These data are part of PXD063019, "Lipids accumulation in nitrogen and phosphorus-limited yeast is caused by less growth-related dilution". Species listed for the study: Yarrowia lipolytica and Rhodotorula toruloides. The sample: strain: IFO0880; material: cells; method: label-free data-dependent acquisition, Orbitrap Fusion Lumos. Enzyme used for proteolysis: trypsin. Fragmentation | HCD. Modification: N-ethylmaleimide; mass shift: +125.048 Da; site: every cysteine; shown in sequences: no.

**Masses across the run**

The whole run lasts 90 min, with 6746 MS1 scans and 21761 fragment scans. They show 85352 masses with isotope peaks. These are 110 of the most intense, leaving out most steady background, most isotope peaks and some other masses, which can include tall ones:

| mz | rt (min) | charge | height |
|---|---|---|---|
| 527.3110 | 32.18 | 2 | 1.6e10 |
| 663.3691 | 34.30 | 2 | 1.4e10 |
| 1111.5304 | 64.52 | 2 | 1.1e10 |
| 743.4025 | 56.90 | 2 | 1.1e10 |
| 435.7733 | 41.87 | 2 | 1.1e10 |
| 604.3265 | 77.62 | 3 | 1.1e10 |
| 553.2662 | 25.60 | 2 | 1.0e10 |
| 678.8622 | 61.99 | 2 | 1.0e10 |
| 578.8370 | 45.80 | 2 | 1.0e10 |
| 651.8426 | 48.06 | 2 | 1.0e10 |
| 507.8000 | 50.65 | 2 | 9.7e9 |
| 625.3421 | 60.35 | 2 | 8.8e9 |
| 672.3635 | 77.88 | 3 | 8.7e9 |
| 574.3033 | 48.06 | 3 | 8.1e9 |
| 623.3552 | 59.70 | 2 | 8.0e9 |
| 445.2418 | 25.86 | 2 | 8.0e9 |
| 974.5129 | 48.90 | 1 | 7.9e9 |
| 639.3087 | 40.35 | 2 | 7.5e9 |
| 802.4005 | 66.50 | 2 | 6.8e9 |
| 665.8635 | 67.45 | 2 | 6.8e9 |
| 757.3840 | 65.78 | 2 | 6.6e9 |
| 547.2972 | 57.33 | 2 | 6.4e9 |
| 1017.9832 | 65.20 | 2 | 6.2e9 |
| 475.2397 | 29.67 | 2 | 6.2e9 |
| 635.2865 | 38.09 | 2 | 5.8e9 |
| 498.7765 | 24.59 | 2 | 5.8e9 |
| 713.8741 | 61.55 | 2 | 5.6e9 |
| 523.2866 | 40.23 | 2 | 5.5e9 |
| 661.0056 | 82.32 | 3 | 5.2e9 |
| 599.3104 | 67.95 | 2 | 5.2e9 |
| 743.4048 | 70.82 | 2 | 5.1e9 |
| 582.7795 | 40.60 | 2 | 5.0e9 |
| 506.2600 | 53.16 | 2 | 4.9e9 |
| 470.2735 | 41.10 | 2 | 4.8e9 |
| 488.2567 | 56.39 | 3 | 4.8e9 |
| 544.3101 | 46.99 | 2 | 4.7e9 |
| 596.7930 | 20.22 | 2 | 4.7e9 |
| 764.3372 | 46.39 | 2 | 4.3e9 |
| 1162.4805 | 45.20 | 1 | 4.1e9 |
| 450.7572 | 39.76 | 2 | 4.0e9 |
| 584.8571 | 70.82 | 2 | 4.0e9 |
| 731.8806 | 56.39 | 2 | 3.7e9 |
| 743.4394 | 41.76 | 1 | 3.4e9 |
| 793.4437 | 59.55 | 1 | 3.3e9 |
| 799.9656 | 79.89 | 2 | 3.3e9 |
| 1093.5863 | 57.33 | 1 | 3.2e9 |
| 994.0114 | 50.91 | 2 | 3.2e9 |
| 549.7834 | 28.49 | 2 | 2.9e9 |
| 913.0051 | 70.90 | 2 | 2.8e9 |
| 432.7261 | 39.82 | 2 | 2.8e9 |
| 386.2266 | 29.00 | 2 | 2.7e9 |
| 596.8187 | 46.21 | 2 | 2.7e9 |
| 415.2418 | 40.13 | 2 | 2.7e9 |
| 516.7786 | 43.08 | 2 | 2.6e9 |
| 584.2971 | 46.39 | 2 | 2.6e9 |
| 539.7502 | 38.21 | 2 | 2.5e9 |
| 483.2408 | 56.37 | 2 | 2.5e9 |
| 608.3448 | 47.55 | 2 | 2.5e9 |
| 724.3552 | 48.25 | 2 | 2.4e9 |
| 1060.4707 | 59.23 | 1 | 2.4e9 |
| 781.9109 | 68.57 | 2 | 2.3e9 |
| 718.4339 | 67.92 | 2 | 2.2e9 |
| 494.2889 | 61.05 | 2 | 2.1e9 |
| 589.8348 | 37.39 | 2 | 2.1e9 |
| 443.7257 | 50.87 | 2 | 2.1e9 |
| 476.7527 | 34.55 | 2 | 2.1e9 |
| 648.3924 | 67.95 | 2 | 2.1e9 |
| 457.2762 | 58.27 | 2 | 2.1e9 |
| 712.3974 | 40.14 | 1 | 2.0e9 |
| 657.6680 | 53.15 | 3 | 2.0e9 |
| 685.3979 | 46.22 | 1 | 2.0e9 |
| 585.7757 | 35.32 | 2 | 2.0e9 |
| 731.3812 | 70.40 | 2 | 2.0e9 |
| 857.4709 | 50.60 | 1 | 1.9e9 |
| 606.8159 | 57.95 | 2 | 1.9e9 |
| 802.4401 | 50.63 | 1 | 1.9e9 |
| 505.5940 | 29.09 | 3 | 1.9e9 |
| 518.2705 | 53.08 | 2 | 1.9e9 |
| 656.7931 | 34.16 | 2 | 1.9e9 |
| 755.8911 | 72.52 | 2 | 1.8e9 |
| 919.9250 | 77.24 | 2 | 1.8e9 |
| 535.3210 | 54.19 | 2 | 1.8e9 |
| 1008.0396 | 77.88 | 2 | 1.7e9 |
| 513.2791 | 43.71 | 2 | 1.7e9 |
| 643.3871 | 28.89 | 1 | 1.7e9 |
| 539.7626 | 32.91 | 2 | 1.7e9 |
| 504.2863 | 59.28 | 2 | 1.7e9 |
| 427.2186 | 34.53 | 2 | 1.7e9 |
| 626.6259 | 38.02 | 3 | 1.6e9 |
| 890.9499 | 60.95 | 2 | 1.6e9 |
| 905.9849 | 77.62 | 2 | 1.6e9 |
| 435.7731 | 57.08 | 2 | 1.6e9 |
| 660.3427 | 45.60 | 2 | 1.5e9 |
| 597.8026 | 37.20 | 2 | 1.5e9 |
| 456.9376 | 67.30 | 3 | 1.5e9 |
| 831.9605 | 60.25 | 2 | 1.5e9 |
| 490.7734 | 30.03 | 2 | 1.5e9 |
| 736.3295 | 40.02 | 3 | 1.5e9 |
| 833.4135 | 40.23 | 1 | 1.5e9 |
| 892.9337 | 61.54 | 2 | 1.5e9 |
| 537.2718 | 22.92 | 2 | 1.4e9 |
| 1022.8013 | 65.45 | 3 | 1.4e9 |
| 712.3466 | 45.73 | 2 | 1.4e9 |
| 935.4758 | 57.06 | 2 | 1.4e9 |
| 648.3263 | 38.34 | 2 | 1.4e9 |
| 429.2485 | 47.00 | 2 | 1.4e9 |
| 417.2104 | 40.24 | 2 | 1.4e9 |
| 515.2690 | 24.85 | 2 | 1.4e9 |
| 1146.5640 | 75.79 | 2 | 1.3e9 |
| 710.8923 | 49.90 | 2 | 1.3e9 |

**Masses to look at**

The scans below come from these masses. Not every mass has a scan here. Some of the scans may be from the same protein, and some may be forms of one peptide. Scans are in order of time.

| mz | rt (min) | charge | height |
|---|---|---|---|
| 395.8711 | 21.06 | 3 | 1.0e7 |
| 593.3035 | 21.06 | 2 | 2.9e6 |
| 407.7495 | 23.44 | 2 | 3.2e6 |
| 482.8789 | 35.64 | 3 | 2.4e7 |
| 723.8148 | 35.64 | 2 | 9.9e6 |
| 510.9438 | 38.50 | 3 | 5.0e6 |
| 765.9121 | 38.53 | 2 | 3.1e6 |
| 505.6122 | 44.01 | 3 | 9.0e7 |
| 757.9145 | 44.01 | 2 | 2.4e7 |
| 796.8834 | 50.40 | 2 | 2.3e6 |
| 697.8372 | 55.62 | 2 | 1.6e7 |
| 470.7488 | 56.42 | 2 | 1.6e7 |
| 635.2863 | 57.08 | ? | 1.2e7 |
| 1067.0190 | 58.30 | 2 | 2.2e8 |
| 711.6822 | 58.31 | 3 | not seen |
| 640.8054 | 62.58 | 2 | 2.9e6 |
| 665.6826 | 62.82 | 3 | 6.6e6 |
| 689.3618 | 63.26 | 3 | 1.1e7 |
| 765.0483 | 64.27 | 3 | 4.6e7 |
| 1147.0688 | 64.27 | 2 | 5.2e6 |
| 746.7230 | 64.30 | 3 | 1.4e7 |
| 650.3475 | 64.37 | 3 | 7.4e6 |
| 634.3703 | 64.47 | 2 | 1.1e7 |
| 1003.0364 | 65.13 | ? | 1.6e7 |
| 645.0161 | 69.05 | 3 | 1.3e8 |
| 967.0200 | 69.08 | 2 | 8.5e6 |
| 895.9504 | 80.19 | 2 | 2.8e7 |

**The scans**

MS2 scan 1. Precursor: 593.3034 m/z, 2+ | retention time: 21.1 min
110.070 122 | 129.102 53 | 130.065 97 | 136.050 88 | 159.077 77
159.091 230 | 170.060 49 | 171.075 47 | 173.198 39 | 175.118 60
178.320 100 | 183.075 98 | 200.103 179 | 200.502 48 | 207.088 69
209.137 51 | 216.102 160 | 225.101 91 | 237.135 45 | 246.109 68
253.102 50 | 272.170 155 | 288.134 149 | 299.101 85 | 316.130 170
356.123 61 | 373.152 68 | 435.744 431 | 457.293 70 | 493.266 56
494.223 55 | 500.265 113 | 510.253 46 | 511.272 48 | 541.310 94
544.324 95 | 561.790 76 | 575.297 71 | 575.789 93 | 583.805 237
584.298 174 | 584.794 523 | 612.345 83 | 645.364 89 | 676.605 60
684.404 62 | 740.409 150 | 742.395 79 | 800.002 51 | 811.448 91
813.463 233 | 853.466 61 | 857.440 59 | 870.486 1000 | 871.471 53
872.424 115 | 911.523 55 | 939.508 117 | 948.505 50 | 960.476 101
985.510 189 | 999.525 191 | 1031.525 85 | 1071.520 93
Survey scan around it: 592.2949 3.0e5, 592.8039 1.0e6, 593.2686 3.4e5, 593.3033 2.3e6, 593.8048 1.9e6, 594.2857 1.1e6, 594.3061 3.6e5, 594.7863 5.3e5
Rank 1: WEGPATSGPRK
How sure: 99%
Peak assignments: 870.486 (y9), 584.794 (prec-NH3++), 435.744 (y9++), 813.463 (y8), 159.091 (imm W), 999.525 (y10), 584.298 (prec-H2O++), 316.130 (b2), 288.134 (a2), 500.265 (y10++), 544.324 (y5), 645.364 (y6), 457.293 (y4), 246.109 (TSG internal), 373.152 (b3), 853.466 (y9-NH3), 129.102 (y1-H2O)

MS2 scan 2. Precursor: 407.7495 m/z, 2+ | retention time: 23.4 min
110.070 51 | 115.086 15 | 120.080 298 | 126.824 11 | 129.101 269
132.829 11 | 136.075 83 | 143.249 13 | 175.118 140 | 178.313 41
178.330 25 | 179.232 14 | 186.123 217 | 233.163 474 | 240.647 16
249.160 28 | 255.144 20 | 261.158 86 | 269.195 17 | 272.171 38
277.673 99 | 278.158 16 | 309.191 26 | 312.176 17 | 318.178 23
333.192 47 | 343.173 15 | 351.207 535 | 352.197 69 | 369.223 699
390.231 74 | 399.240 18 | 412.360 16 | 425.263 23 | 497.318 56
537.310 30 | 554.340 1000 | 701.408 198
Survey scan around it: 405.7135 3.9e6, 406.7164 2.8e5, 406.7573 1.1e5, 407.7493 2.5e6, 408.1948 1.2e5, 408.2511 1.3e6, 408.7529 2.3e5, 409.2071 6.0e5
Rank 1: LFGKPPR
How sure: 99%
Peak assignments: 554.340 (y5), 369.223 (y3), 351.207 (y6++), 233.163 (a2), 120.080 (imm F), 186.123 (GK internal), 701.408 (y6), 175.118 (y1), 277.673 (y5++), 261.158 (b2), 352.197 (y3-NH3), 497.318 (y4), 333.192 (FGK internal), 272.171 (y2), 537.310 (y5-NH3), 249.160 (y4++), 318.178 (b3), 255.144 (y2-NH3), 240.647 (y4-NH3++)

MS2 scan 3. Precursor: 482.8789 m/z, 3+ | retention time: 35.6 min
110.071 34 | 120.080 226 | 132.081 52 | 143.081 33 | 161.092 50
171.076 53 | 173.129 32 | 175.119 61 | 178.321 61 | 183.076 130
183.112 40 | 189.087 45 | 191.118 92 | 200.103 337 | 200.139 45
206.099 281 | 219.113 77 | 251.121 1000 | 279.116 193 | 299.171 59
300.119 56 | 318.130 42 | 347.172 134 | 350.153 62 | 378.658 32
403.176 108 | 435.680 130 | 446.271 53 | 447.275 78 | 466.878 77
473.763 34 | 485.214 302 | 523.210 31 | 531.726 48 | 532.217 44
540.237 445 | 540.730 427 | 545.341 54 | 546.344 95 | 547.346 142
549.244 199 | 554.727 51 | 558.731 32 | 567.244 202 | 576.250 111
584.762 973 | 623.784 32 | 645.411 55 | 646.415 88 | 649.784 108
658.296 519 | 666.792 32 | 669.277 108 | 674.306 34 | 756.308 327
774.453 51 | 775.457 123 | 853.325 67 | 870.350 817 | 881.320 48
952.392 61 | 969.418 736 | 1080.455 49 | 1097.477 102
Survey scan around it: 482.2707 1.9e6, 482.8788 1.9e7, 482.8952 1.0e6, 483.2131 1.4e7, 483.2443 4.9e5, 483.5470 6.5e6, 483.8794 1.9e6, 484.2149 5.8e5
Rank 1: MFAQVNSEHCR
How sure: 99%
Peak assignments: 251.121 (a2), 584.762 (y9++), 870.350 (y6), 969.418 (y7), 658.296 (y10++), 540.237 (y3), 540.730 (y8-NH3++), 200.103 (AQ internal), 756.308 (y5), 485.214 (y7++), 120.080 (imm F), 549.244 (y8++), 279.116 (b2), 347.172 (FAQ internal), 435.680 (y6++), 576.250 (y9-NH3++), 649.784 (y10-NH3++), 669.277 (y4), 403.176 (y2), 1097.477 (y8), 191.118 (FA-CO internal), 219.113 (FA internal), 853.325 (y6-NH3), 350.153 (b3), 175.119 (y1), 952.392 (y7-NH3), 299.171 (AQV internal), 1080.455 (y8-NH3), 110.071 (imm H), 378.658 (y5++), 523.210 (y3-NH3)

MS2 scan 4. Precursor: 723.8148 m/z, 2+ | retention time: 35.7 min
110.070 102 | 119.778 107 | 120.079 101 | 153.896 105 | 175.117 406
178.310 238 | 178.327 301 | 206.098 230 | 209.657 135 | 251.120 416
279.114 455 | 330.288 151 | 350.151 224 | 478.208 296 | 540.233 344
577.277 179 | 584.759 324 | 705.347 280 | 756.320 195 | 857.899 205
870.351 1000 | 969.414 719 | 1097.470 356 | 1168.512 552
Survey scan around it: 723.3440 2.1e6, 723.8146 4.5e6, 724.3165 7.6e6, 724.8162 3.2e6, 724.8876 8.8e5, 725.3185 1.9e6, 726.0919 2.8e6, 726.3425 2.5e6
Same neutral mass as scan 3, in a different charge state and at about the same time. Recurring here: scan 3's b2, b3, y1, y3, y6, y7, y8 and y9++.
Rank 1: MFAQVNSEHCR
How sure: 99%
Peak assignments: 870.351 (y6), 969.414 (y7), 1168.512 (y9), 279.114 (b2), 251.120 (a2), 175.117 (y1), 1097.470 (y8), 540.233 (y3), 584.759 (y9++), 478.208 (b4), 350.151 (b3), 577.277 (b5), 110.070 (imm H), 120.079 (imm F)

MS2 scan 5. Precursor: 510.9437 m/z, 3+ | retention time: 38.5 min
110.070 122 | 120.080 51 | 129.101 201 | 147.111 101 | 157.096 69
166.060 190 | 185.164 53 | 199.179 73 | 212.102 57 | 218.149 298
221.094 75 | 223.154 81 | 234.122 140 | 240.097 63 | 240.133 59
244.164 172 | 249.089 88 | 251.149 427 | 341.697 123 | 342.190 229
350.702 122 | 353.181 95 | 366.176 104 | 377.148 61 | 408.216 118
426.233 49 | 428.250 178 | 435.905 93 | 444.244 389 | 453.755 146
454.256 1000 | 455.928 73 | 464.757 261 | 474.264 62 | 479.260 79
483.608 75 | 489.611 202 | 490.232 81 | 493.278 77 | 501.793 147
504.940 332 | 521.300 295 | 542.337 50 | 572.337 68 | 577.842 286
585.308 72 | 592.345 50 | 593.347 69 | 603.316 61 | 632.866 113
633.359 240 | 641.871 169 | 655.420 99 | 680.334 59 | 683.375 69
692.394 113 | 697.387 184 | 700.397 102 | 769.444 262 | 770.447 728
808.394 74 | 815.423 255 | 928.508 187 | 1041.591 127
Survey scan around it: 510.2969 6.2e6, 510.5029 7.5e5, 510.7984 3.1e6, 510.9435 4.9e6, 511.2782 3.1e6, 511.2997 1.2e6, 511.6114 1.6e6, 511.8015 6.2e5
Rank 1: M[+15.9949]TQLLLDQKPEAK
How sure: 99%
Peak assignments: 444.244 (y4), 504.940 (prec-H2O+++), 218.149 (y2), 521.300 (y9++), 577.842 (y10++), 464.757 (y8++), 815.423 (y7), 633.359 (y11-NH3++), 342.190 (y6-NH3++), 489.611 (prec-CH4SO+++), 129.101 (y1-H2O), 928.508 (y8), 641.871 (y11++), 1041.591 (y9), 341.697 (y6-H2O++), 350.702 (y6++), 408.216 (y7++), 632.866 (y11-H2O++), 692.394 (y12++), 700.397 (y6), 147.111 (y1), 249.089 (b2), 490.232 (b4), 221.094 (a2), 585.308 (b5-H2O), 683.375 (y6-NH3), 572.337 (y5), 603.316 (b5), 377.148 (b3), 426.233 (y4-H2O)
Likely co-fragmented peptide: IHDIIPSPK [z=2] - 244.164 (y2), 251.149 (b2), 366.176 (b3), 428.250 (y4), 479.260 (b4), 592.345 (b5), 769.444 (y7)

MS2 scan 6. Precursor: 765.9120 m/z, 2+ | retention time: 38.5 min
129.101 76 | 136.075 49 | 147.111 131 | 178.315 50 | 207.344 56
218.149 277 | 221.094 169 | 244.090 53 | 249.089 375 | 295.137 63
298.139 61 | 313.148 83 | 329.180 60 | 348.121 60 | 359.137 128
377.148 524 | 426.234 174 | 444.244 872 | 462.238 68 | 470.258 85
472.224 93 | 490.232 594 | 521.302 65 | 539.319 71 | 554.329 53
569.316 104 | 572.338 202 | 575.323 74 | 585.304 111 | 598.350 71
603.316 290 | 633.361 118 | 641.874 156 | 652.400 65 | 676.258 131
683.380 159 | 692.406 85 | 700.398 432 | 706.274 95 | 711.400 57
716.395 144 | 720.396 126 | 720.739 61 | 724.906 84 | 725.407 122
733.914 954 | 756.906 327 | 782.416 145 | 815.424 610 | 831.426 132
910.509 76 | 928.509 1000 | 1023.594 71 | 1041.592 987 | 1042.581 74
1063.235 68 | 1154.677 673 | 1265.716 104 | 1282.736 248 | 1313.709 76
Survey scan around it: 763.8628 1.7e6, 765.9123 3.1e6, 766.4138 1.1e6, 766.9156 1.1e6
The same neutral mass as scan 5, at another charge and at about the same time. Shared peaks include scan 5's y4, y5, y6, y7, y8, y9, y9++ and y11++.
Rank 1: M[+15.9949]TQLLLDQKPEAK
How sure: 99%
Peak assignments: 928.509 (y8), 1041.592 (y9), 733.914 (prec-CH4SO++), 444.244 (y4), 1154.677 (y10), 815.424 (y7), 490.232 (b4), 377.148 (b3), 700.398 (y6), 249.089 (b2), 756.906 (prec-H2O++), 603.316 (b5), 218.149 (y2), 1282.736 (y11), 572.338 (y5), 426.234 (y4-H2O), 221.094 (a2), 641.874 (y11++), 716.395 (b6), 831.426 (b7), 147.111 (y1), 359.137 (b3-H2O), 633.361 (y11-NH3++), 585.304 (b5-H2O), 1265.716 (y11-NH3), 472.224 (b4-H2O), 470.258 (LLDQ internal), 313.148 (b3-CH4SO), 129.101 (y1-H2O), 575.323 (a5), 539.319 (b5-CH4SO), 462.238 (a4), 652.400 (b6-CH4SO), 521.302 (y9++), 298.139 (PEA internal), 329.180 (y3-H2O), 244.090 (DQ internal), 554.329 (y5-H2O)

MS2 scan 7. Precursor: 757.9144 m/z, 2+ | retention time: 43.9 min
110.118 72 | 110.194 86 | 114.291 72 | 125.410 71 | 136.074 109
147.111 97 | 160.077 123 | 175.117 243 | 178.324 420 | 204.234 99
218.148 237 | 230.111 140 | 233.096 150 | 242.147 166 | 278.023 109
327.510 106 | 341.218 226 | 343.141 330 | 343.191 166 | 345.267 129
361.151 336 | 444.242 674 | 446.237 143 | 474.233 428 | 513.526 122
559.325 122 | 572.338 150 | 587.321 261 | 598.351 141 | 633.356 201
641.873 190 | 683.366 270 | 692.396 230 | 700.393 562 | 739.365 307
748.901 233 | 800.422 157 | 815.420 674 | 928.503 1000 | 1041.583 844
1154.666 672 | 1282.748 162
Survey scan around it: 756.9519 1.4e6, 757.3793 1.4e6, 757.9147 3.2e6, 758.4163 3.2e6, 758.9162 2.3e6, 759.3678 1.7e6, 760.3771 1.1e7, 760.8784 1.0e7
Relative to scan 5, this peptide measures about 16.00 Da lighter. Shared peaks include that scan's y1, y2, y4, y5, y8, y9, y11++ and y12++. Moved by the same mass: that scan's b2 to 233.096, b3 to 361.151, b4 to 474.233, b5 to 587.321.
Rank 1: MTQLLLDQKPEAK
How sure: 99%
Peak assignments: 928.503 (y8), 1041.583 (y9), 444.242 (y4), 815.420 (b7), 1154.666 (y10), 700.393 (b6), 474.233 (b4), 361.151 (b3), 343.141 (b3-H2O), 683.366 (b6-NH3), 587.321 (b5), 218.148 (y2), 748.901 (prec-H2O++), 692.396 (y12++), 633.356 (y11-NH3++), 641.873 (y11++), 242.147 (QL internal), 1282.748 (y11), 572.338 (y5), 233.096 (b2), 446.237 (a4), 230.111 (TQ internal), 559.325 (a5), 147.111 (y1)

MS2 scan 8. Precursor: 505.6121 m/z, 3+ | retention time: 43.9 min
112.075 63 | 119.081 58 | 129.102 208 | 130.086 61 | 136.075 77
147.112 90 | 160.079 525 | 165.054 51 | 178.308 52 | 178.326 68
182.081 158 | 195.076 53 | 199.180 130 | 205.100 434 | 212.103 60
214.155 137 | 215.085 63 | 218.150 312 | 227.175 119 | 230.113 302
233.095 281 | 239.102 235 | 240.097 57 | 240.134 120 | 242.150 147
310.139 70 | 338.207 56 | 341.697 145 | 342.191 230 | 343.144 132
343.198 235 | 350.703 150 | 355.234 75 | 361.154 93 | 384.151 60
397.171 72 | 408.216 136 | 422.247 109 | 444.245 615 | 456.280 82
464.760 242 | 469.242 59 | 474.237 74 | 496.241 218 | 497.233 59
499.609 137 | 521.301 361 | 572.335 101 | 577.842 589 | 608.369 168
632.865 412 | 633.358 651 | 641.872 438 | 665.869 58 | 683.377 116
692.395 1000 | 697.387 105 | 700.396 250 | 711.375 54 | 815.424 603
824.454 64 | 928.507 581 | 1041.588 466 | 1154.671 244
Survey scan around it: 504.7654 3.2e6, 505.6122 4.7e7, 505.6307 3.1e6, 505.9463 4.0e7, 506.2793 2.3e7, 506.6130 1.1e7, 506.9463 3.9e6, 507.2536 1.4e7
The same neutral mass as scan 7, in a different charge state and at about the same time. Recurring here: scan 7's y2, y4, y5, y8, y9, y10, y11++ and y12++.
Rank 1: MTQLLLDQKPEAK
How sure: 99%
Peak assignments: 692.395 (y12++), 633.358 (y11-NH3++), 444.245 (y4), 815.424 (b7), 577.842 (y10++), 928.507 (y8), 1041.588 (y9), 641.872 (y11++), 205.100 (a2), 632.865 (y11-H2O++), 521.301 (y9++), 218.150 (y2), 230.113 (TQ internal), 233.095 (b2), 1154.671 (y10), 464.760 (y8++), 343.198 (TQL internal), 342.191 (y6-NH3++), 129.102 (y1-H2O), 350.703 (y6++), 242.150 (QL internal), 341.697 (y6-H2O++), 499.609 (prec-H2O+++), 214.155 (QL-CO internal), 408.216 (y7++), 343.144 (b3-H2O), 199.180 (LL-CO internal), 227.175 (LL internal), 683.377 (b6-NH3), 572.335 (y5), 361.154 (b3), 147.112 (y1), 456.280 (TQLL internal), 355.234 (QLL internal), 474.237 (b4), 215.085 (b2-H2O), 130.086 (y1-NH3), 212.103 (TQ-H2O internal), 469.242 (DQKP internal)

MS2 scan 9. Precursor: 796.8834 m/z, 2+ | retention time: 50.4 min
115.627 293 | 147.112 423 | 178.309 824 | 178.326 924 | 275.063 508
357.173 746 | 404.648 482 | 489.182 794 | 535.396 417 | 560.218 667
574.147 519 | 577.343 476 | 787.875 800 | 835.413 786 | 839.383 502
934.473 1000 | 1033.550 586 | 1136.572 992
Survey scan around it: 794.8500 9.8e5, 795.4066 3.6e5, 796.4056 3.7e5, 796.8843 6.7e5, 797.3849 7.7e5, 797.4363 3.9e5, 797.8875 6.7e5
Rank 1: CPYAVVGTATTEQK
How sure: 90%
Peak assignments: 934.473 (y9), 787.875 (prec-H2O++), 489.182 (b3), 835.413 (y8), 560.218 (b4), 1033.550 (y10), 147.112 (y1)

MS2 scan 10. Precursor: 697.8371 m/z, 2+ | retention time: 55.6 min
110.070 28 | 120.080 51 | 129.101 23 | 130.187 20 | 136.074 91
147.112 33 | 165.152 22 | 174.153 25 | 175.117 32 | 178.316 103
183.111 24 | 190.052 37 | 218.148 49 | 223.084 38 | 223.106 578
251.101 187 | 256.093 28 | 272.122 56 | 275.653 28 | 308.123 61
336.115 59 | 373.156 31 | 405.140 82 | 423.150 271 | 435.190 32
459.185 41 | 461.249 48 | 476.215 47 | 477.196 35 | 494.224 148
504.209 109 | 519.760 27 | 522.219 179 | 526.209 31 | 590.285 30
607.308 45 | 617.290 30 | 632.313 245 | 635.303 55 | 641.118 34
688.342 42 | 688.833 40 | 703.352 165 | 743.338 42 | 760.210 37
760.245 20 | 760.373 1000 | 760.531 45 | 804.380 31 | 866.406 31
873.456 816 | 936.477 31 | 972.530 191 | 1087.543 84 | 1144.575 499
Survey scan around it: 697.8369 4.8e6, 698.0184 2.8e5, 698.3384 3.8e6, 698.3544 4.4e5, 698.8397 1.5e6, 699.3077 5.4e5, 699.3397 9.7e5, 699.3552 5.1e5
Rank 1: SYGDVLGAGNGWAK
How sure: 99%
Peak assignments: 760.373 (y8), 873.456 (y9), 223.106 (a2), 1144.575 (y12), 423.150 (b4), 632.313 (y6), 972.530 (y10), 251.101 (b2), 522.219 (b5), 703.352 (y7), 494.224 (a5), 504.209 (b5-H2O), 136.074 (imm Y), 1087.543 (y11), 405.140 (b4-H2O), 308.123 (b3), 272.122 (GDV internal), 635.303 (b6), 218.148 (y2), 461.249 (y4), 607.308 (a6), 743.338 (y8-NH3), 688.833 (prec-H2O++), 147.112 (y1), 617.290 (b6-H2O), 129.101 (y1-H2O)

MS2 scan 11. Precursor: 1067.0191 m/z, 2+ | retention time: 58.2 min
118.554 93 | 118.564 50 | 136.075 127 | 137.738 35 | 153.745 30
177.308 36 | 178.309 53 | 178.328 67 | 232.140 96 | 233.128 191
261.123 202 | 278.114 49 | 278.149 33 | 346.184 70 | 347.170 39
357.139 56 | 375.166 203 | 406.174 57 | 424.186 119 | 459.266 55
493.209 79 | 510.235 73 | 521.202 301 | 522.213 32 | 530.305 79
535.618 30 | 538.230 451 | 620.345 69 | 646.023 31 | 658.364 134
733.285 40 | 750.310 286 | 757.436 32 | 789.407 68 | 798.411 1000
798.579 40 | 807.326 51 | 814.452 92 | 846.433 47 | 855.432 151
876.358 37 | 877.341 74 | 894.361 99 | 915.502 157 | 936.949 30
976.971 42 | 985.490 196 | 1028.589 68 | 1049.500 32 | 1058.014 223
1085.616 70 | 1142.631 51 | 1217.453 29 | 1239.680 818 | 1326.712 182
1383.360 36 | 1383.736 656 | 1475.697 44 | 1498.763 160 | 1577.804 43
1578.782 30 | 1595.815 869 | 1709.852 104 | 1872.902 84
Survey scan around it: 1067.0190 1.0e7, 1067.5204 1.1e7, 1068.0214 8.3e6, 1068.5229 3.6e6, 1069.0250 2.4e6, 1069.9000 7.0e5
Rank 1: YPYNPN[+0.9840]GSPGGITGVQALNGR
How sure: 99%
Peak assignments: 798.411 (y17++), 1595.815 (y17), 1239.680 (y13), 1383.736 (y15), 538.230 (b4), 521.202 (b4-NH3), 750.310 (b6), 1058.014 (prec-H2O++), 375.166 (PYN internal), 261.123 (b2), 985.490 (y20++), 233.128 (a2), 1326.712 (y14), 1498.763 (y16), 915.502 (y9), 855.432 (y18++), 658.364 (y6), 136.075 (imm Y), 424.186 (b3), 1709.852 (y18), 894.361 (b8), 232.140 (y2), 814.452 (y8), 530.305 (y5), 877.341 (b8-NH3), 510.235 (a4), 346.184 (y3), 1085.616 (y11), 620.345 (y13++), 789.407 (y17-H2O++), 1028.589 (y10), 406.174 (b3-H2O), 357.139 (PN[+0.9840]GS internal), 459.266 (y4), 807.326 (b7), 1142.631 (y12), 278.114 (YN internal), 846.433 (y18-H2O++), 1577.804 (y17-H2O), 976.971 (y20-NH3++), 733.285 (b6-NH3), 876.358 (b8-H2O), 757.436 (y7), 1578.782 (y17-NH3)

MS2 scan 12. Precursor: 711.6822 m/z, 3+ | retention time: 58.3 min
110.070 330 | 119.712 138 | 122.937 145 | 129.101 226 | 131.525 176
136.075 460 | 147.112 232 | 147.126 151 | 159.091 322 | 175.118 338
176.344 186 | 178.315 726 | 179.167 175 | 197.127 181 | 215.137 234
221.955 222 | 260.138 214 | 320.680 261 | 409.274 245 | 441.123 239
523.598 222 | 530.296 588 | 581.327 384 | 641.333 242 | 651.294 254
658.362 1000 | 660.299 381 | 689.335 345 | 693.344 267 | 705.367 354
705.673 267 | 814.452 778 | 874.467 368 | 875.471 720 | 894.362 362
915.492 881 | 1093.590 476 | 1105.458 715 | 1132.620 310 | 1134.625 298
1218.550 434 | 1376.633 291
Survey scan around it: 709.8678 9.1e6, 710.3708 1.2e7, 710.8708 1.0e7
Same neutral mass as scan 11, in a different charge state and at about the same time. Recurring here: that scan's b8, y5, y6, y8 and y9.
Rank 1: YPYNPN[+0.9840]GSPGGITGVQALNGR
How sure: 75%
Other possibilities: YPYN[+0.9840]PNGSPGGITGVQALNGR, 15%
Peak assignments for the leading candidate: 658.362 (y6), 915.492 (y9), 814.452 (y8), 1105.458 (b11), 530.296 (y5), 136.075 (imm Y), 1218.550 (b12), 894.362 (b8), 175.118 (y1), 1376.633 (b14), 705.673 (prec-H2O+++), 641.333 (y6-NH3), 215.137 (IT internal), 197.127 (IT-H2O internal)

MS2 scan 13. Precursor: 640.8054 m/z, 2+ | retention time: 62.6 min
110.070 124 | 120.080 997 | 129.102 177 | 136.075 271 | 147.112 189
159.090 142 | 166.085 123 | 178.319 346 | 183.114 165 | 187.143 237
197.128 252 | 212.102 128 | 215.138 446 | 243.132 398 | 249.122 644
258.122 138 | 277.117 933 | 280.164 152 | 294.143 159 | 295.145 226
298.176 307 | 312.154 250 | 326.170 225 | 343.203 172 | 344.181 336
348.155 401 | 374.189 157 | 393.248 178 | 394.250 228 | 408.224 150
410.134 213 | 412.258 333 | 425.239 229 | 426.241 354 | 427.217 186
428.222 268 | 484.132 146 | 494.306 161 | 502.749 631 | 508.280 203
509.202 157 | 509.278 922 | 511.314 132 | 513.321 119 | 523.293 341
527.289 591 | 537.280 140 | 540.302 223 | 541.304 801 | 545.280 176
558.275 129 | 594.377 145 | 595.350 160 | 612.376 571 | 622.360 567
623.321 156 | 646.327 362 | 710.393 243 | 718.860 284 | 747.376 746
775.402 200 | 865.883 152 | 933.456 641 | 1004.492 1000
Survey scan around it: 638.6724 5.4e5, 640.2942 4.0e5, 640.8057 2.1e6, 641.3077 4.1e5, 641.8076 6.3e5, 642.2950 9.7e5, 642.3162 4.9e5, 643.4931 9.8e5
Rank 1: FEAWTTHNFK
How sure: 99%
Peak assignments: 1004.492 (y8), 120.080 (imm F), 277.117 (b2), 747.376 (y6), 249.122 (a2), 933.456 (y7), 502.749 (y8++), 348.155 (b3), 646.327 (y5), 147.112 (y1), 129.102 (y1-H2O), 545.280 (y4), 374.189 (y6++), 408.224 (y3), 159.090 (imm W), 110.070 (imm H)

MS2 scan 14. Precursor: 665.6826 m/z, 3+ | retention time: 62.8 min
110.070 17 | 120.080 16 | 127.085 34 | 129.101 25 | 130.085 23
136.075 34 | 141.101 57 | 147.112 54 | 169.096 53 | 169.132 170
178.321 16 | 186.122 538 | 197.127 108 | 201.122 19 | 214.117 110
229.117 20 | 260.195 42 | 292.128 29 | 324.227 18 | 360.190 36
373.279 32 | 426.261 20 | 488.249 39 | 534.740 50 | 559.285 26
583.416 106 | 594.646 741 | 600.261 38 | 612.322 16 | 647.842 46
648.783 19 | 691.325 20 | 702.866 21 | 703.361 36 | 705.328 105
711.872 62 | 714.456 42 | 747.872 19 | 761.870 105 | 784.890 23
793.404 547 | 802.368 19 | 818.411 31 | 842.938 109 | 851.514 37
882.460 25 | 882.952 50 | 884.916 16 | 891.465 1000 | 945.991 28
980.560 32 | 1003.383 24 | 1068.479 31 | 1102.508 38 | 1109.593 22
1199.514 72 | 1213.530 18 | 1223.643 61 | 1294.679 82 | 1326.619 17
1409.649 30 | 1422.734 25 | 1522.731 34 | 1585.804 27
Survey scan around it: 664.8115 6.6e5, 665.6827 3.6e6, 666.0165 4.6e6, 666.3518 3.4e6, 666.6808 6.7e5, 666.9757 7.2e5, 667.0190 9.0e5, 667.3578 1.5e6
Rank 1: NVPVYQANEEHMPILIK
How sure: 99%
Peak assignments: 891.465 (y15++), 594.646 (y15+++), 793.404 (y13++), 186.122 (a2), 169.132 (VP-CO internal), 214.117 (b2), 842.938 (y14++), 197.127 (VP internal), 583.416 (y5), 1294.679 (y11), 711.872 (y12++), 1223.643 (y10), 147.112 (y1), 882.952 (y15-NH3++), 647.842 (y11++), 714.456 (y6), 260.195 (y2), 488.249 (PVYQ internal), 851.514 (y7), 703.361 (y12-NH3++), 360.190 (PVY internal), 136.075 (imm Y), 980.560 (y8), 373.279 (y3), 292.128 (YQ internal), 1585.804 (y13), 559.285 (PVYQA internal), 129.101 (y1-H2O), 1422.734 (y12), 882.460 (y15-H2O++), 784.890 (y13-NH3++), 130.085 (y1-NH3), 1109.593 (y9), 702.866 (y12-H2O++), 426.261 (y7++), 324.227 (PIL internal), 110.070 (imm H), 612.322 (y10++)

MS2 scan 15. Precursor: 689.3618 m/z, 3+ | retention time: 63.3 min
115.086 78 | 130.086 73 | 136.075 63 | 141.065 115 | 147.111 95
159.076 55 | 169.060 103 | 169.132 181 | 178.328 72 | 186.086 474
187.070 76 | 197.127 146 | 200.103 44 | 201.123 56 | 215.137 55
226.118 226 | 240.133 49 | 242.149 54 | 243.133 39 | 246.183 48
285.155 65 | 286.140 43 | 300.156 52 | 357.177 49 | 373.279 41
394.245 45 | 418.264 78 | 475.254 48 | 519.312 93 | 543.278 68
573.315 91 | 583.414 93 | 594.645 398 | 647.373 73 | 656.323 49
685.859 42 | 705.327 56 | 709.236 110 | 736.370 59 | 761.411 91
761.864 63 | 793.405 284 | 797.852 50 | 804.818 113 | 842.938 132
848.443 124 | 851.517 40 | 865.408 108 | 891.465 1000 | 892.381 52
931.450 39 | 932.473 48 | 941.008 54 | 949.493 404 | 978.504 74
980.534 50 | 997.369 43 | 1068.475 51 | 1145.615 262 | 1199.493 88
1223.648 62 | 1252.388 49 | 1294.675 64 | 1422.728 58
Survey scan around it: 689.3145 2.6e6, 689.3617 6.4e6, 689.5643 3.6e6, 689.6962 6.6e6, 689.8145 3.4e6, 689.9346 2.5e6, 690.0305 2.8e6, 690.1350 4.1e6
Against scan 14, this peptide measures about 71.04 Da heavier. Recurring here: scan 14's y7, y10, y11, y12, y13++, y14++, y15++ and y15+++. Moved by the same mass: that scan's b2 to 285.155 (b3 here).
Rank 1: ANVPVYQANEEHMPILIK
How sure: 99%
Peak assignments: 891.465 (y15++), 186.086 (b2), 594.645 (y15+++), 793.405 (y13++), 842.938 (y14++), 169.060 (b2-NH3), 147.111 (y1), 583.414 (y5), 130.086 (y1-NH3), 285.155 (b3), 1294.675 (y11), 136.075 (imm Y), 1223.648 (y10), 1422.728 (y12), 941.008 (y16++), 932.473 (y16-NH3++), 373.279 (y3), 851.517 (y7)

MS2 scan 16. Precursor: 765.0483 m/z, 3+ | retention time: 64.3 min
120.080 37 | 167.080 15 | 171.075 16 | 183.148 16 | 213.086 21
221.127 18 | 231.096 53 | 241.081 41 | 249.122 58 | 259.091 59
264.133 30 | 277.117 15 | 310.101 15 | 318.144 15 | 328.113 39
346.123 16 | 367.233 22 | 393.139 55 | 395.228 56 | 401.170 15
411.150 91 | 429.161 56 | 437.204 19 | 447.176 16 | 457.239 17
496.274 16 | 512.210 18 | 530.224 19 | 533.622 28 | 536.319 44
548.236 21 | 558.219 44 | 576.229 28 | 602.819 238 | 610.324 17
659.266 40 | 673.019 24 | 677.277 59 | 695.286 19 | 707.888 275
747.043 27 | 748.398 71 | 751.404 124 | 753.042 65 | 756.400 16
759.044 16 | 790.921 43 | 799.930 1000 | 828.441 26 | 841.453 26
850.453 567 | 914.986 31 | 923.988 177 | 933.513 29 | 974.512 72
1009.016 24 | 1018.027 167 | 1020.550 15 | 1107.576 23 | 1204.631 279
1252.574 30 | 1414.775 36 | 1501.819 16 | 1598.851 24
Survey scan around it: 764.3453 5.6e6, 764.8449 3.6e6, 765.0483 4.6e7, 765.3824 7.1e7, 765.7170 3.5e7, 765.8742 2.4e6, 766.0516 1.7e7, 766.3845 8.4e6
Rank 1: EESTFTPSPLPSSGKPDFLTR
How sure: 99%
Peak assignments: 799.930 (y15++), 850.453 (y16++), 1204.631 (y11), 707.888 (y13++), 602.819 (y11++), 923.988 (y17++), 1018.027 (y19++), 751.404 (y14++), 974.512 (y18++), 748.398 (y6), 259.091 (b2), 677.277 (b6-H2O), 249.122 (TF internal), 395.228 (PSPL internal), 429.161 (b4-H2O), 231.096 (a2), 536.319 (y4), 790.921 (y15-H2O++), 241.081 (b2-H2O), 328.113 (b3-H2O), 120.080 (imm F), 1414.775 (y13), 914.986 (y17-H2O++), 933.513 (y8), 576.229 (b5-H2O), 841.453 (y16-H2O++), 1009.016 (y19-H2O++), 1598.851 (y15), 1107.576 (y10), 213.086 (PD internal), 437.204 (STFT internal), 695.286 (b6), 221.127 (TF-CO internal), 457.239 (PSSGK internal), 447.176 (b4), 346.123 (b3), 759.044 (prec-H2O+++), 1020.550 (y9)

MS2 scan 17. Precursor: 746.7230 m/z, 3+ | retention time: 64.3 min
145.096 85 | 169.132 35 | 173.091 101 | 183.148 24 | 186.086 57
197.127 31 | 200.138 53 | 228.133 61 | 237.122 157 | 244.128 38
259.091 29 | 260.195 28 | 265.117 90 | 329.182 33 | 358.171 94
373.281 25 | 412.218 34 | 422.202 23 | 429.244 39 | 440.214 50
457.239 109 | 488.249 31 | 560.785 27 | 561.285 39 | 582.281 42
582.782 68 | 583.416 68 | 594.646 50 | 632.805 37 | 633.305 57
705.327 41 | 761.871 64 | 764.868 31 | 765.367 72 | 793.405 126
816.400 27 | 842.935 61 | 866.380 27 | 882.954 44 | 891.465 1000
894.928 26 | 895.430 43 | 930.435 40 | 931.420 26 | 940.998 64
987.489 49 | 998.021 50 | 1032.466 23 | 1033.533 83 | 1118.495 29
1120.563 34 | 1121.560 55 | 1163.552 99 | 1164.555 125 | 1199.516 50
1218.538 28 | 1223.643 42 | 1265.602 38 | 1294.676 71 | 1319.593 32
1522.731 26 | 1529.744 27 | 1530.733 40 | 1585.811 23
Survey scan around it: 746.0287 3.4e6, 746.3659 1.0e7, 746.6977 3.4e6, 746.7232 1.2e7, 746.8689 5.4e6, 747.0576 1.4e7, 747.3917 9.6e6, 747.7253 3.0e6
Against scan 15, the neutral mass is about 172.08 Da heavier. Recurring here: scan 15's y3, y5, y10, y11, y13++, y14++, y15++ and y16++. Moved by the same mass: scan 15's b2 to 358.171 (b4 here), b3 to 457.239 (b5 here).
Rank 1: TAANVPVYQANEEHMPILIK
How sure: 99%
Peak assignments: 891.465 (y15++), 793.405 (y13++), 457.239 (b5), 173.091 (b2), 358.171 (b4), 145.096 (a2), 1033.533 (y18++), 1294.676 (y11), 583.416 (y5), 940.998 (y16++), 842.935 (y14++), 186.086 (AN internal), 998.021 (y17++), 440.214 (b5-NH3), 882.954 (y15-NH3++), 1223.643 (y10), 429.244 (a5), 244.128 (b3), 169.132 (VP-CO internal), 488.249 (PVYQ internal), 197.127 (VP internal), 259.091 (EE internal), 260.195 (y2), 373.281 (y3), 1585.811 (y13)

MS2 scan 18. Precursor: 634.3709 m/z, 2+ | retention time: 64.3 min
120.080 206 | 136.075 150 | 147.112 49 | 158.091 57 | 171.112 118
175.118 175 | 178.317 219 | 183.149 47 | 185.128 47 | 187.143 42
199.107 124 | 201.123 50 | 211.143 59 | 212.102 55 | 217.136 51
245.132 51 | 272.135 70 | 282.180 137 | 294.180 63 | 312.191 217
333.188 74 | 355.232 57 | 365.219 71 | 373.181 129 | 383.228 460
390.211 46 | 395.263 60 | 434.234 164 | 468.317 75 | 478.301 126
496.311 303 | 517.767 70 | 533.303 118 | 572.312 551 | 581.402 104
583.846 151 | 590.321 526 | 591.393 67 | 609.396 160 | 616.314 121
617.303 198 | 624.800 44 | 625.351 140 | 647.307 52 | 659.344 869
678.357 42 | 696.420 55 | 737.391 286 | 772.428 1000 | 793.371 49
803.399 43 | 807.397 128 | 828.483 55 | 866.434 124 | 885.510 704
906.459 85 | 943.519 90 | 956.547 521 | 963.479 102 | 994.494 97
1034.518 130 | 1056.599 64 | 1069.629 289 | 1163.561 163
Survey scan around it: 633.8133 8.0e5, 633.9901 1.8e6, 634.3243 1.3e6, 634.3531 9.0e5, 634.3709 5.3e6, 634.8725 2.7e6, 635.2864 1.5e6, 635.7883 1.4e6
Rank 1: TPLALLSPAASAR
How sure: 99%
Peak assignments: 772.428 (y8), 659.344 (y7), 885.510 (y9), 572.312 (y6), 956.547 (y10), 383.228 (b4), 496.311 (b5), 1069.629 (y11), 312.191 (b3), 175.118 (y1), 609.396 (b6), 583.846 (y12++), 282.180 (PLA internal), 478.301 (b5-H2O), 199.107 (b2), 171.112 (a2), 581.402 (a6), 468.317 (a5), 333.188 (y3), 365.219 (b4-H2O), 294.180 (b3-H2O), 395.263 (PLAL internal), 211.143 (PL internal), 355.232 (a4), 158.091 (y1-NH3), 696.420 (b7), 201.123 (LS internal), 185.128 (LA internal), 183.149 (PL-CO internal)

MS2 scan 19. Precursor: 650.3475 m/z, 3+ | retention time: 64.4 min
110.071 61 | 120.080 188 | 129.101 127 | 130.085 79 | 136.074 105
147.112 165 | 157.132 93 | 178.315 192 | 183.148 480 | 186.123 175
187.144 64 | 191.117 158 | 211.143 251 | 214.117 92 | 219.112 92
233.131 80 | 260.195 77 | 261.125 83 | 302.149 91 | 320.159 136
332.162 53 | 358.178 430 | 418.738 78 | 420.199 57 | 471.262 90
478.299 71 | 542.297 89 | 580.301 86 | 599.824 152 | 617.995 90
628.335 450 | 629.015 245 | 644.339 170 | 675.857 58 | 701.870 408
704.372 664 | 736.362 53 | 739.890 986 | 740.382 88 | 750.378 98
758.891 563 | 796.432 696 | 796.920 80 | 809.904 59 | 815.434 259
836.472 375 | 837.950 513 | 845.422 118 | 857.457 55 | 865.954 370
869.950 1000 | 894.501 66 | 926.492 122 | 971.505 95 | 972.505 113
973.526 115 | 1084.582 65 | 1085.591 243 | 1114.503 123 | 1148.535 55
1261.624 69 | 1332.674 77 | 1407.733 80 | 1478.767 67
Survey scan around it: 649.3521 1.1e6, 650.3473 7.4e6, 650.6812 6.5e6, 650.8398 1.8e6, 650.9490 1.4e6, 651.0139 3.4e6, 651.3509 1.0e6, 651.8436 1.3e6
Rank 1: PIM[+15.9949]IAGGYGNVRPEFALK
How sure: 99%
Peak assignments: 869.950 (y16++), 739.890 (y14++), 796.432 (y15++), 704.372 (y13++), 837.950 (y16-CH4SO++), 183.148 (a2), 358.178 (b3), 211.143 (b2), 629.015 (prec-CH4SO+++), 120.080 (imm F), 186.123 (NV-CO internal), 644.339 (prec-H2O+++), 147.112 (y1), 191.117 (FA-CO internal), 129.101 (y1-H2O), 926.492 (y17++), 845.422 (b16++), 136.074 (imm Y), 214.117 (NV internal), 219.112 (FA internal), 617.995 (y17+++), 471.262 (b4), 542.297 (b5), 580.301 (y16+++), 261.125 (IM[+15.9949] internal), 1407.733 (y13), 233.131 (IM[+15.9949]-CO internal), 130.085 (y1-NH3), 260.195 (y2), 478.299 (y4), 1478.767 (y14), 809.904 (b15++), 675.857 (y12++), 736.362 (b14++), 332.162 (M[+15.9949]IA internal)

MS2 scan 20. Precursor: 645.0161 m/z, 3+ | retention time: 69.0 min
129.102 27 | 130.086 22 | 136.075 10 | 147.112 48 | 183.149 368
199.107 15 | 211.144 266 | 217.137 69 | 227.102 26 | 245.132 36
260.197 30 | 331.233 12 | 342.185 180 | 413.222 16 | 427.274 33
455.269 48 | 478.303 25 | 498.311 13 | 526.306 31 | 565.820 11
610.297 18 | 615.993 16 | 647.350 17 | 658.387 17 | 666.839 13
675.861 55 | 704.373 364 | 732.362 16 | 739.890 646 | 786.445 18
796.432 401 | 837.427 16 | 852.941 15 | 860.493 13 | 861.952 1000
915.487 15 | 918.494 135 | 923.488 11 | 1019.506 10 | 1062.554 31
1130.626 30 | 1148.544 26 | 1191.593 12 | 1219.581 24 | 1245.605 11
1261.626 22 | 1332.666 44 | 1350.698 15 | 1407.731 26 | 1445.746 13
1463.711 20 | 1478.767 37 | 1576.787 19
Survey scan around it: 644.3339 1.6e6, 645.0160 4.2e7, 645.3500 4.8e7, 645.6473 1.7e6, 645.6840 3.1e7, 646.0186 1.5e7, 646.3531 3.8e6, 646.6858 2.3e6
Relative to scan 19, the neutral mass is about 15.99 Da lighter. The peaks in common include scan 19's y2, y4, y12++, y13, y13++, y14, y14++ and y15++. Shifted by that mass, divided by the ion's charge: that scan's b3 to 342.185, b4 to 455.269, b5 to 526.306, b16++ to 837.427, y16++ to 861.952.
Rank 1: PIMIAGGYGNVRPEFALK
How sure: 99%
Peak assignments: 861.952 (y16++), 739.890 (y14++), 796.432 (y15++), 183.149 (a2), 704.373 (y13++), 211.144 (b2), 342.185 (b3), 918.494 (y17++), 217.137 (IM-CO internal), 675.861 (y12++), 455.269 (b4), 147.112 (y1), 1478.767 (y14), 245.132 (IM internal), 427.274 (a4), 526.306 (b5), 1130.626 (y10), 260.197 (y2), 129.102 (y1-H2O), 227.102 (PE internal), 1407.731 (y13), 478.303 (y4), 130.086 (y1-NH3), 647.350 (y11++), 837.427 (b16++), 199.107 (PE-CO internal), 852.941 (y16-H2O++), 498.311 (a5), 860.493 (y7), 331.233 (y3), 565.820 (y10++), 136.075 (imm Y)

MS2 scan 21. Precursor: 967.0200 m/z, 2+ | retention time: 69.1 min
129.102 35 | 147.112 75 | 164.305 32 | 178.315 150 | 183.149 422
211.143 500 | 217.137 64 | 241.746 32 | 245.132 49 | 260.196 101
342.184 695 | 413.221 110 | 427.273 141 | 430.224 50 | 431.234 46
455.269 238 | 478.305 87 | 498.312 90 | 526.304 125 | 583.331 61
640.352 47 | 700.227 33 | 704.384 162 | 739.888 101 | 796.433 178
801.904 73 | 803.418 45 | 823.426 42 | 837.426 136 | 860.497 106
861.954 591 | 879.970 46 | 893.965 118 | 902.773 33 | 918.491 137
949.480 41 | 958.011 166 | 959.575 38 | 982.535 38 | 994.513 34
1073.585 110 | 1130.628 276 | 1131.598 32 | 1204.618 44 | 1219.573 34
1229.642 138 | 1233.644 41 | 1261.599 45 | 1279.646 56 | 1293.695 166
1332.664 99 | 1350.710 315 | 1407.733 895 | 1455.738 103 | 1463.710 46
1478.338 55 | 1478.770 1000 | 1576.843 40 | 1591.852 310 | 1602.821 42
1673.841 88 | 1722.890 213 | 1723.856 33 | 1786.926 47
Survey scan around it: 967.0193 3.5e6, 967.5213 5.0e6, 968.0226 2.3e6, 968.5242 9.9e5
Same neutral mass as scan 20, at another charge and at about the same time. The peaks in common include that scan's y7, y10, y13, y14, y14++, y15++, y16++ and y17++.
Rank 1: PIMIAGGYGNVRPEFALK
How sure: 99%
Peak assignments: 1478.770 (y14), 1407.733 (y13), 342.184 (b3), 861.954 (y16++), 211.143 (b2), 183.149 (a2), 1350.710 (y12), 1591.852 (y15), 1130.628 (y10), 455.269 (b4), 1722.890 (y16), 796.433 (y15++), 958.011 (prec-H2O++), 1293.695 (y11), 427.273 (a4), 1229.642 (b12), 918.491 (y17++), 837.426 (b16++), 526.304 (b5), 893.965 (b17++), 860.497 (y7), 1455.738 (b14), 260.196 (y2), 739.888 (y14++), 498.312 (a5), 1673.841 (b16), 478.305 (y4), 147.112 (y1), 801.904 (b15++), 217.137 (IM-CO internal), 583.331 (b6), 245.132 (IM internal), 640.352 (b7), 1786.926 (b17), 803.418 (b8), 1602.821 (b15), 959.575 (y8), 129.102 (y1-H2O)

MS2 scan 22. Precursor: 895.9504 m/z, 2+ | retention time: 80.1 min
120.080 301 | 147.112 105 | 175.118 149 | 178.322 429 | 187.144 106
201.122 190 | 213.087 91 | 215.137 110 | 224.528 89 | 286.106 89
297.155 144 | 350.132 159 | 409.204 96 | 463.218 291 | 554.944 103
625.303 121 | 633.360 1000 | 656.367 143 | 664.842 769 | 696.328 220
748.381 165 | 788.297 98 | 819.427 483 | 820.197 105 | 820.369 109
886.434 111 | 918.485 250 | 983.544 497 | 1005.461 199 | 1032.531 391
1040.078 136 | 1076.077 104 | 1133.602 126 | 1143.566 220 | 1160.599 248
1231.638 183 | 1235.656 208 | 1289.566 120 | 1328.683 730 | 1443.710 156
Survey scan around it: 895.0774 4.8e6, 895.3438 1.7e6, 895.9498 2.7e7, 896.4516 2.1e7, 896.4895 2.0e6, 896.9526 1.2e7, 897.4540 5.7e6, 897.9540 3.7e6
Rank 1: LSFDPAQNVADPFLEK
How sure: 99%
Peak assignments: 633.360 (y5), 664.842 (y12++), 1328.683 (y12), 819.427 (y7), 1032.531 (y9), 120.080 (imm F), 463.218 (b4), 918.485 (y8), 1160.599 (y10), 1143.566 (y10-NH3), 201.122 (b2), 1231.638 (y11), 748.381 (y6), 350.132 (SFD internal), 1443.710 (y13), 297.155 (PAQ internal), 147.112 (y1), 213.087 (DP internal)

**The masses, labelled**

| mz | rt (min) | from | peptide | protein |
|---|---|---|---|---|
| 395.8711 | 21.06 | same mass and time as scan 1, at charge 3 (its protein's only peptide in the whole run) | WEGPATSGPRK | BY PROTMAP: gi|342321440|gb|EGU13374.1| ADP-ribose pyrophosphatase [Rhodotorula glutinis ATCC 204091] (A0A0K3C7C1) (rests on one peptide) |
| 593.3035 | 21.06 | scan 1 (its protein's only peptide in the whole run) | WEGPATSGPRK | BY PROTMAP: gi|342321440|gb|EGU13374.1| ADP-ribose pyrophosphatase [Rhodotorula glutinis ATCC 204091] (A0A0K3C7C1) (rests on one peptide) |
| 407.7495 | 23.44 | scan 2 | LFGKPPR | Phosphoribosylformylglycinamidine synthase (A0A0K3CGM3) |
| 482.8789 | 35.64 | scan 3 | MFAQVNSEHCR | Phosphoribosylformylglycinamidine synthase (A0A0K3CGM3) |
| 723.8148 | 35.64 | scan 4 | MFAQVNSEHCR | Phosphoribosylformylglycinamidine synthase (A0A0K3CGM3) |
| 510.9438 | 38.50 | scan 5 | M[+15.9949]TQLLLDQKPEAK | Phosphoribosylformylglycinamidine synthase (A0A0K3CGM3) |
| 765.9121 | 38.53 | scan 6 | M[+15.9949]TQLLLDQKPEAK | Phosphoribosylformylglycinamidine synthase (A0A0K3CGM3) |
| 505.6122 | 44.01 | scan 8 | MTQLLLDQKPEAK | Phosphoribosylformylglycinamidine synthase (A0A0K3CGM3) |
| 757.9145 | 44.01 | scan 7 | MTQLLLDQKPEAK | Phosphoribosylformylglycinamidine synthase (A0A0K3CGM3) |
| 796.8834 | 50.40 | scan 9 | CPYAVVGTATTEQK | Phosphoribosylformylglycinamidine synthase (A0A0K3CGM3) |
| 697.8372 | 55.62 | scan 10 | SYGDVLGAGNGWAK | Phosphoribosylformylglycinamidine synthase (A0A0K3CGM3) |
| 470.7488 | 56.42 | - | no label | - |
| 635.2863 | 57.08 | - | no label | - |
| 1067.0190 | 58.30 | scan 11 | YPYNPN[+0.9840]GSPGGITGVQALNGR | Phosphoribosylformylglycinamidine synthase (A0A0K3CGM3) |
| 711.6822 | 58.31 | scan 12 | YPYNPN[+0.9840]GSPGGITGVQALNGR (site uncertain) | Phosphoribosylformylglycinamidine synthase (A0A0K3CGM3) |
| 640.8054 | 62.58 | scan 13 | FEAWTTHNFK | BY PROTMAP: gi|647398085|emb|CDR41712.1| RHTO0S06e04676g1_1 [Rhodosporidium toruloides] (A0A0K3CBY4) |
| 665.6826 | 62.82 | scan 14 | NVPVYQANEEHMPILIK | Phosphoribosylformylglycinamidine synthase (A0A0K3CGM3) |
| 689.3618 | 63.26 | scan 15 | ANVPVYQANEEHMPILIK | Phosphoribosylformylglycinamidine synthase (A0A0K3CGM3) |
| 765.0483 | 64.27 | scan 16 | EESTFTPSPLPSSGKPDFLTR | BY PROTMAP: gi|647398085|emb|CDR41712.1| RHTO0S06e04676g1_1 [Rhodosporidium toruloides] (A0A0K3CBY4) |
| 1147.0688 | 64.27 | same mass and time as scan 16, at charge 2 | EESTFTPSPLPSSGKPDFLTR | BY PROTMAP: gi|647398085|emb|CDR41712.1| RHTO0S06e04676g1_1 [Rhodosporidium toruloides] (A0A0K3CBY4) |
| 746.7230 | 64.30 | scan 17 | TAANVPVYQANEEHMPILIK | Phosphoribosylformylglycinamidine synthase (A0A0K3CGM3) |
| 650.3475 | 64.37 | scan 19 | PIM[+15.9949]IAGGYGNVRPEFALK | Phosphoribosylformylglycinamidine synthase (A0A0K3CGM3) |
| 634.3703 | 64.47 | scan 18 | TPLALLSPAASAR | Phosphoribosylformylglycinamidine synthase (A0A0K3CGM3) |
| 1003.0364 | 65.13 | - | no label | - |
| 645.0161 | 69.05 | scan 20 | PIMIAGGYGNVRPEFALK | Phosphoribosylformylglycinamidine synthase (A0A0K3CGM3) |
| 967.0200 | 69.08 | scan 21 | PIMIAGGYGNVRPEFALK | Phosphoribosylformylglycinamidine synthase (A0A0K3CGM3) |
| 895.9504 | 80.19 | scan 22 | LSFDPAQNVADPFLEK | Phosphoribosylformylglycinamidine synthase (A0A0K3CGM3) |

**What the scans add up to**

- Scans 2, 3, 4, 5, 6, 7, 8, 9, 10, 11, 12, 14, 15, 17, 18, 19, 20, 21 and 22: 12 peptides of Phosphoribosylformylglycinamidine synthase (FGENESH: predicted gene_6.483, A0A0K3CGM3). These scans cover residues 157-169, 237-247, 306-325, 448-465, 610-623, 643-649, 752-764, 1085-1100, 1163-1176 and 1304-1324 of its 1370 residues.
- Scans 13 and 16: 2 peptides of BY PROTMAP: gi|647398085|emb|CDR41712.1| RHTO0S06e04676g1_1 [Rhodosporidium toruloides] (FGENESH: predicted gene_3.367, A0A0K3CBY4). These scans cover residues 131-151 and 320-329 of its 734 residues.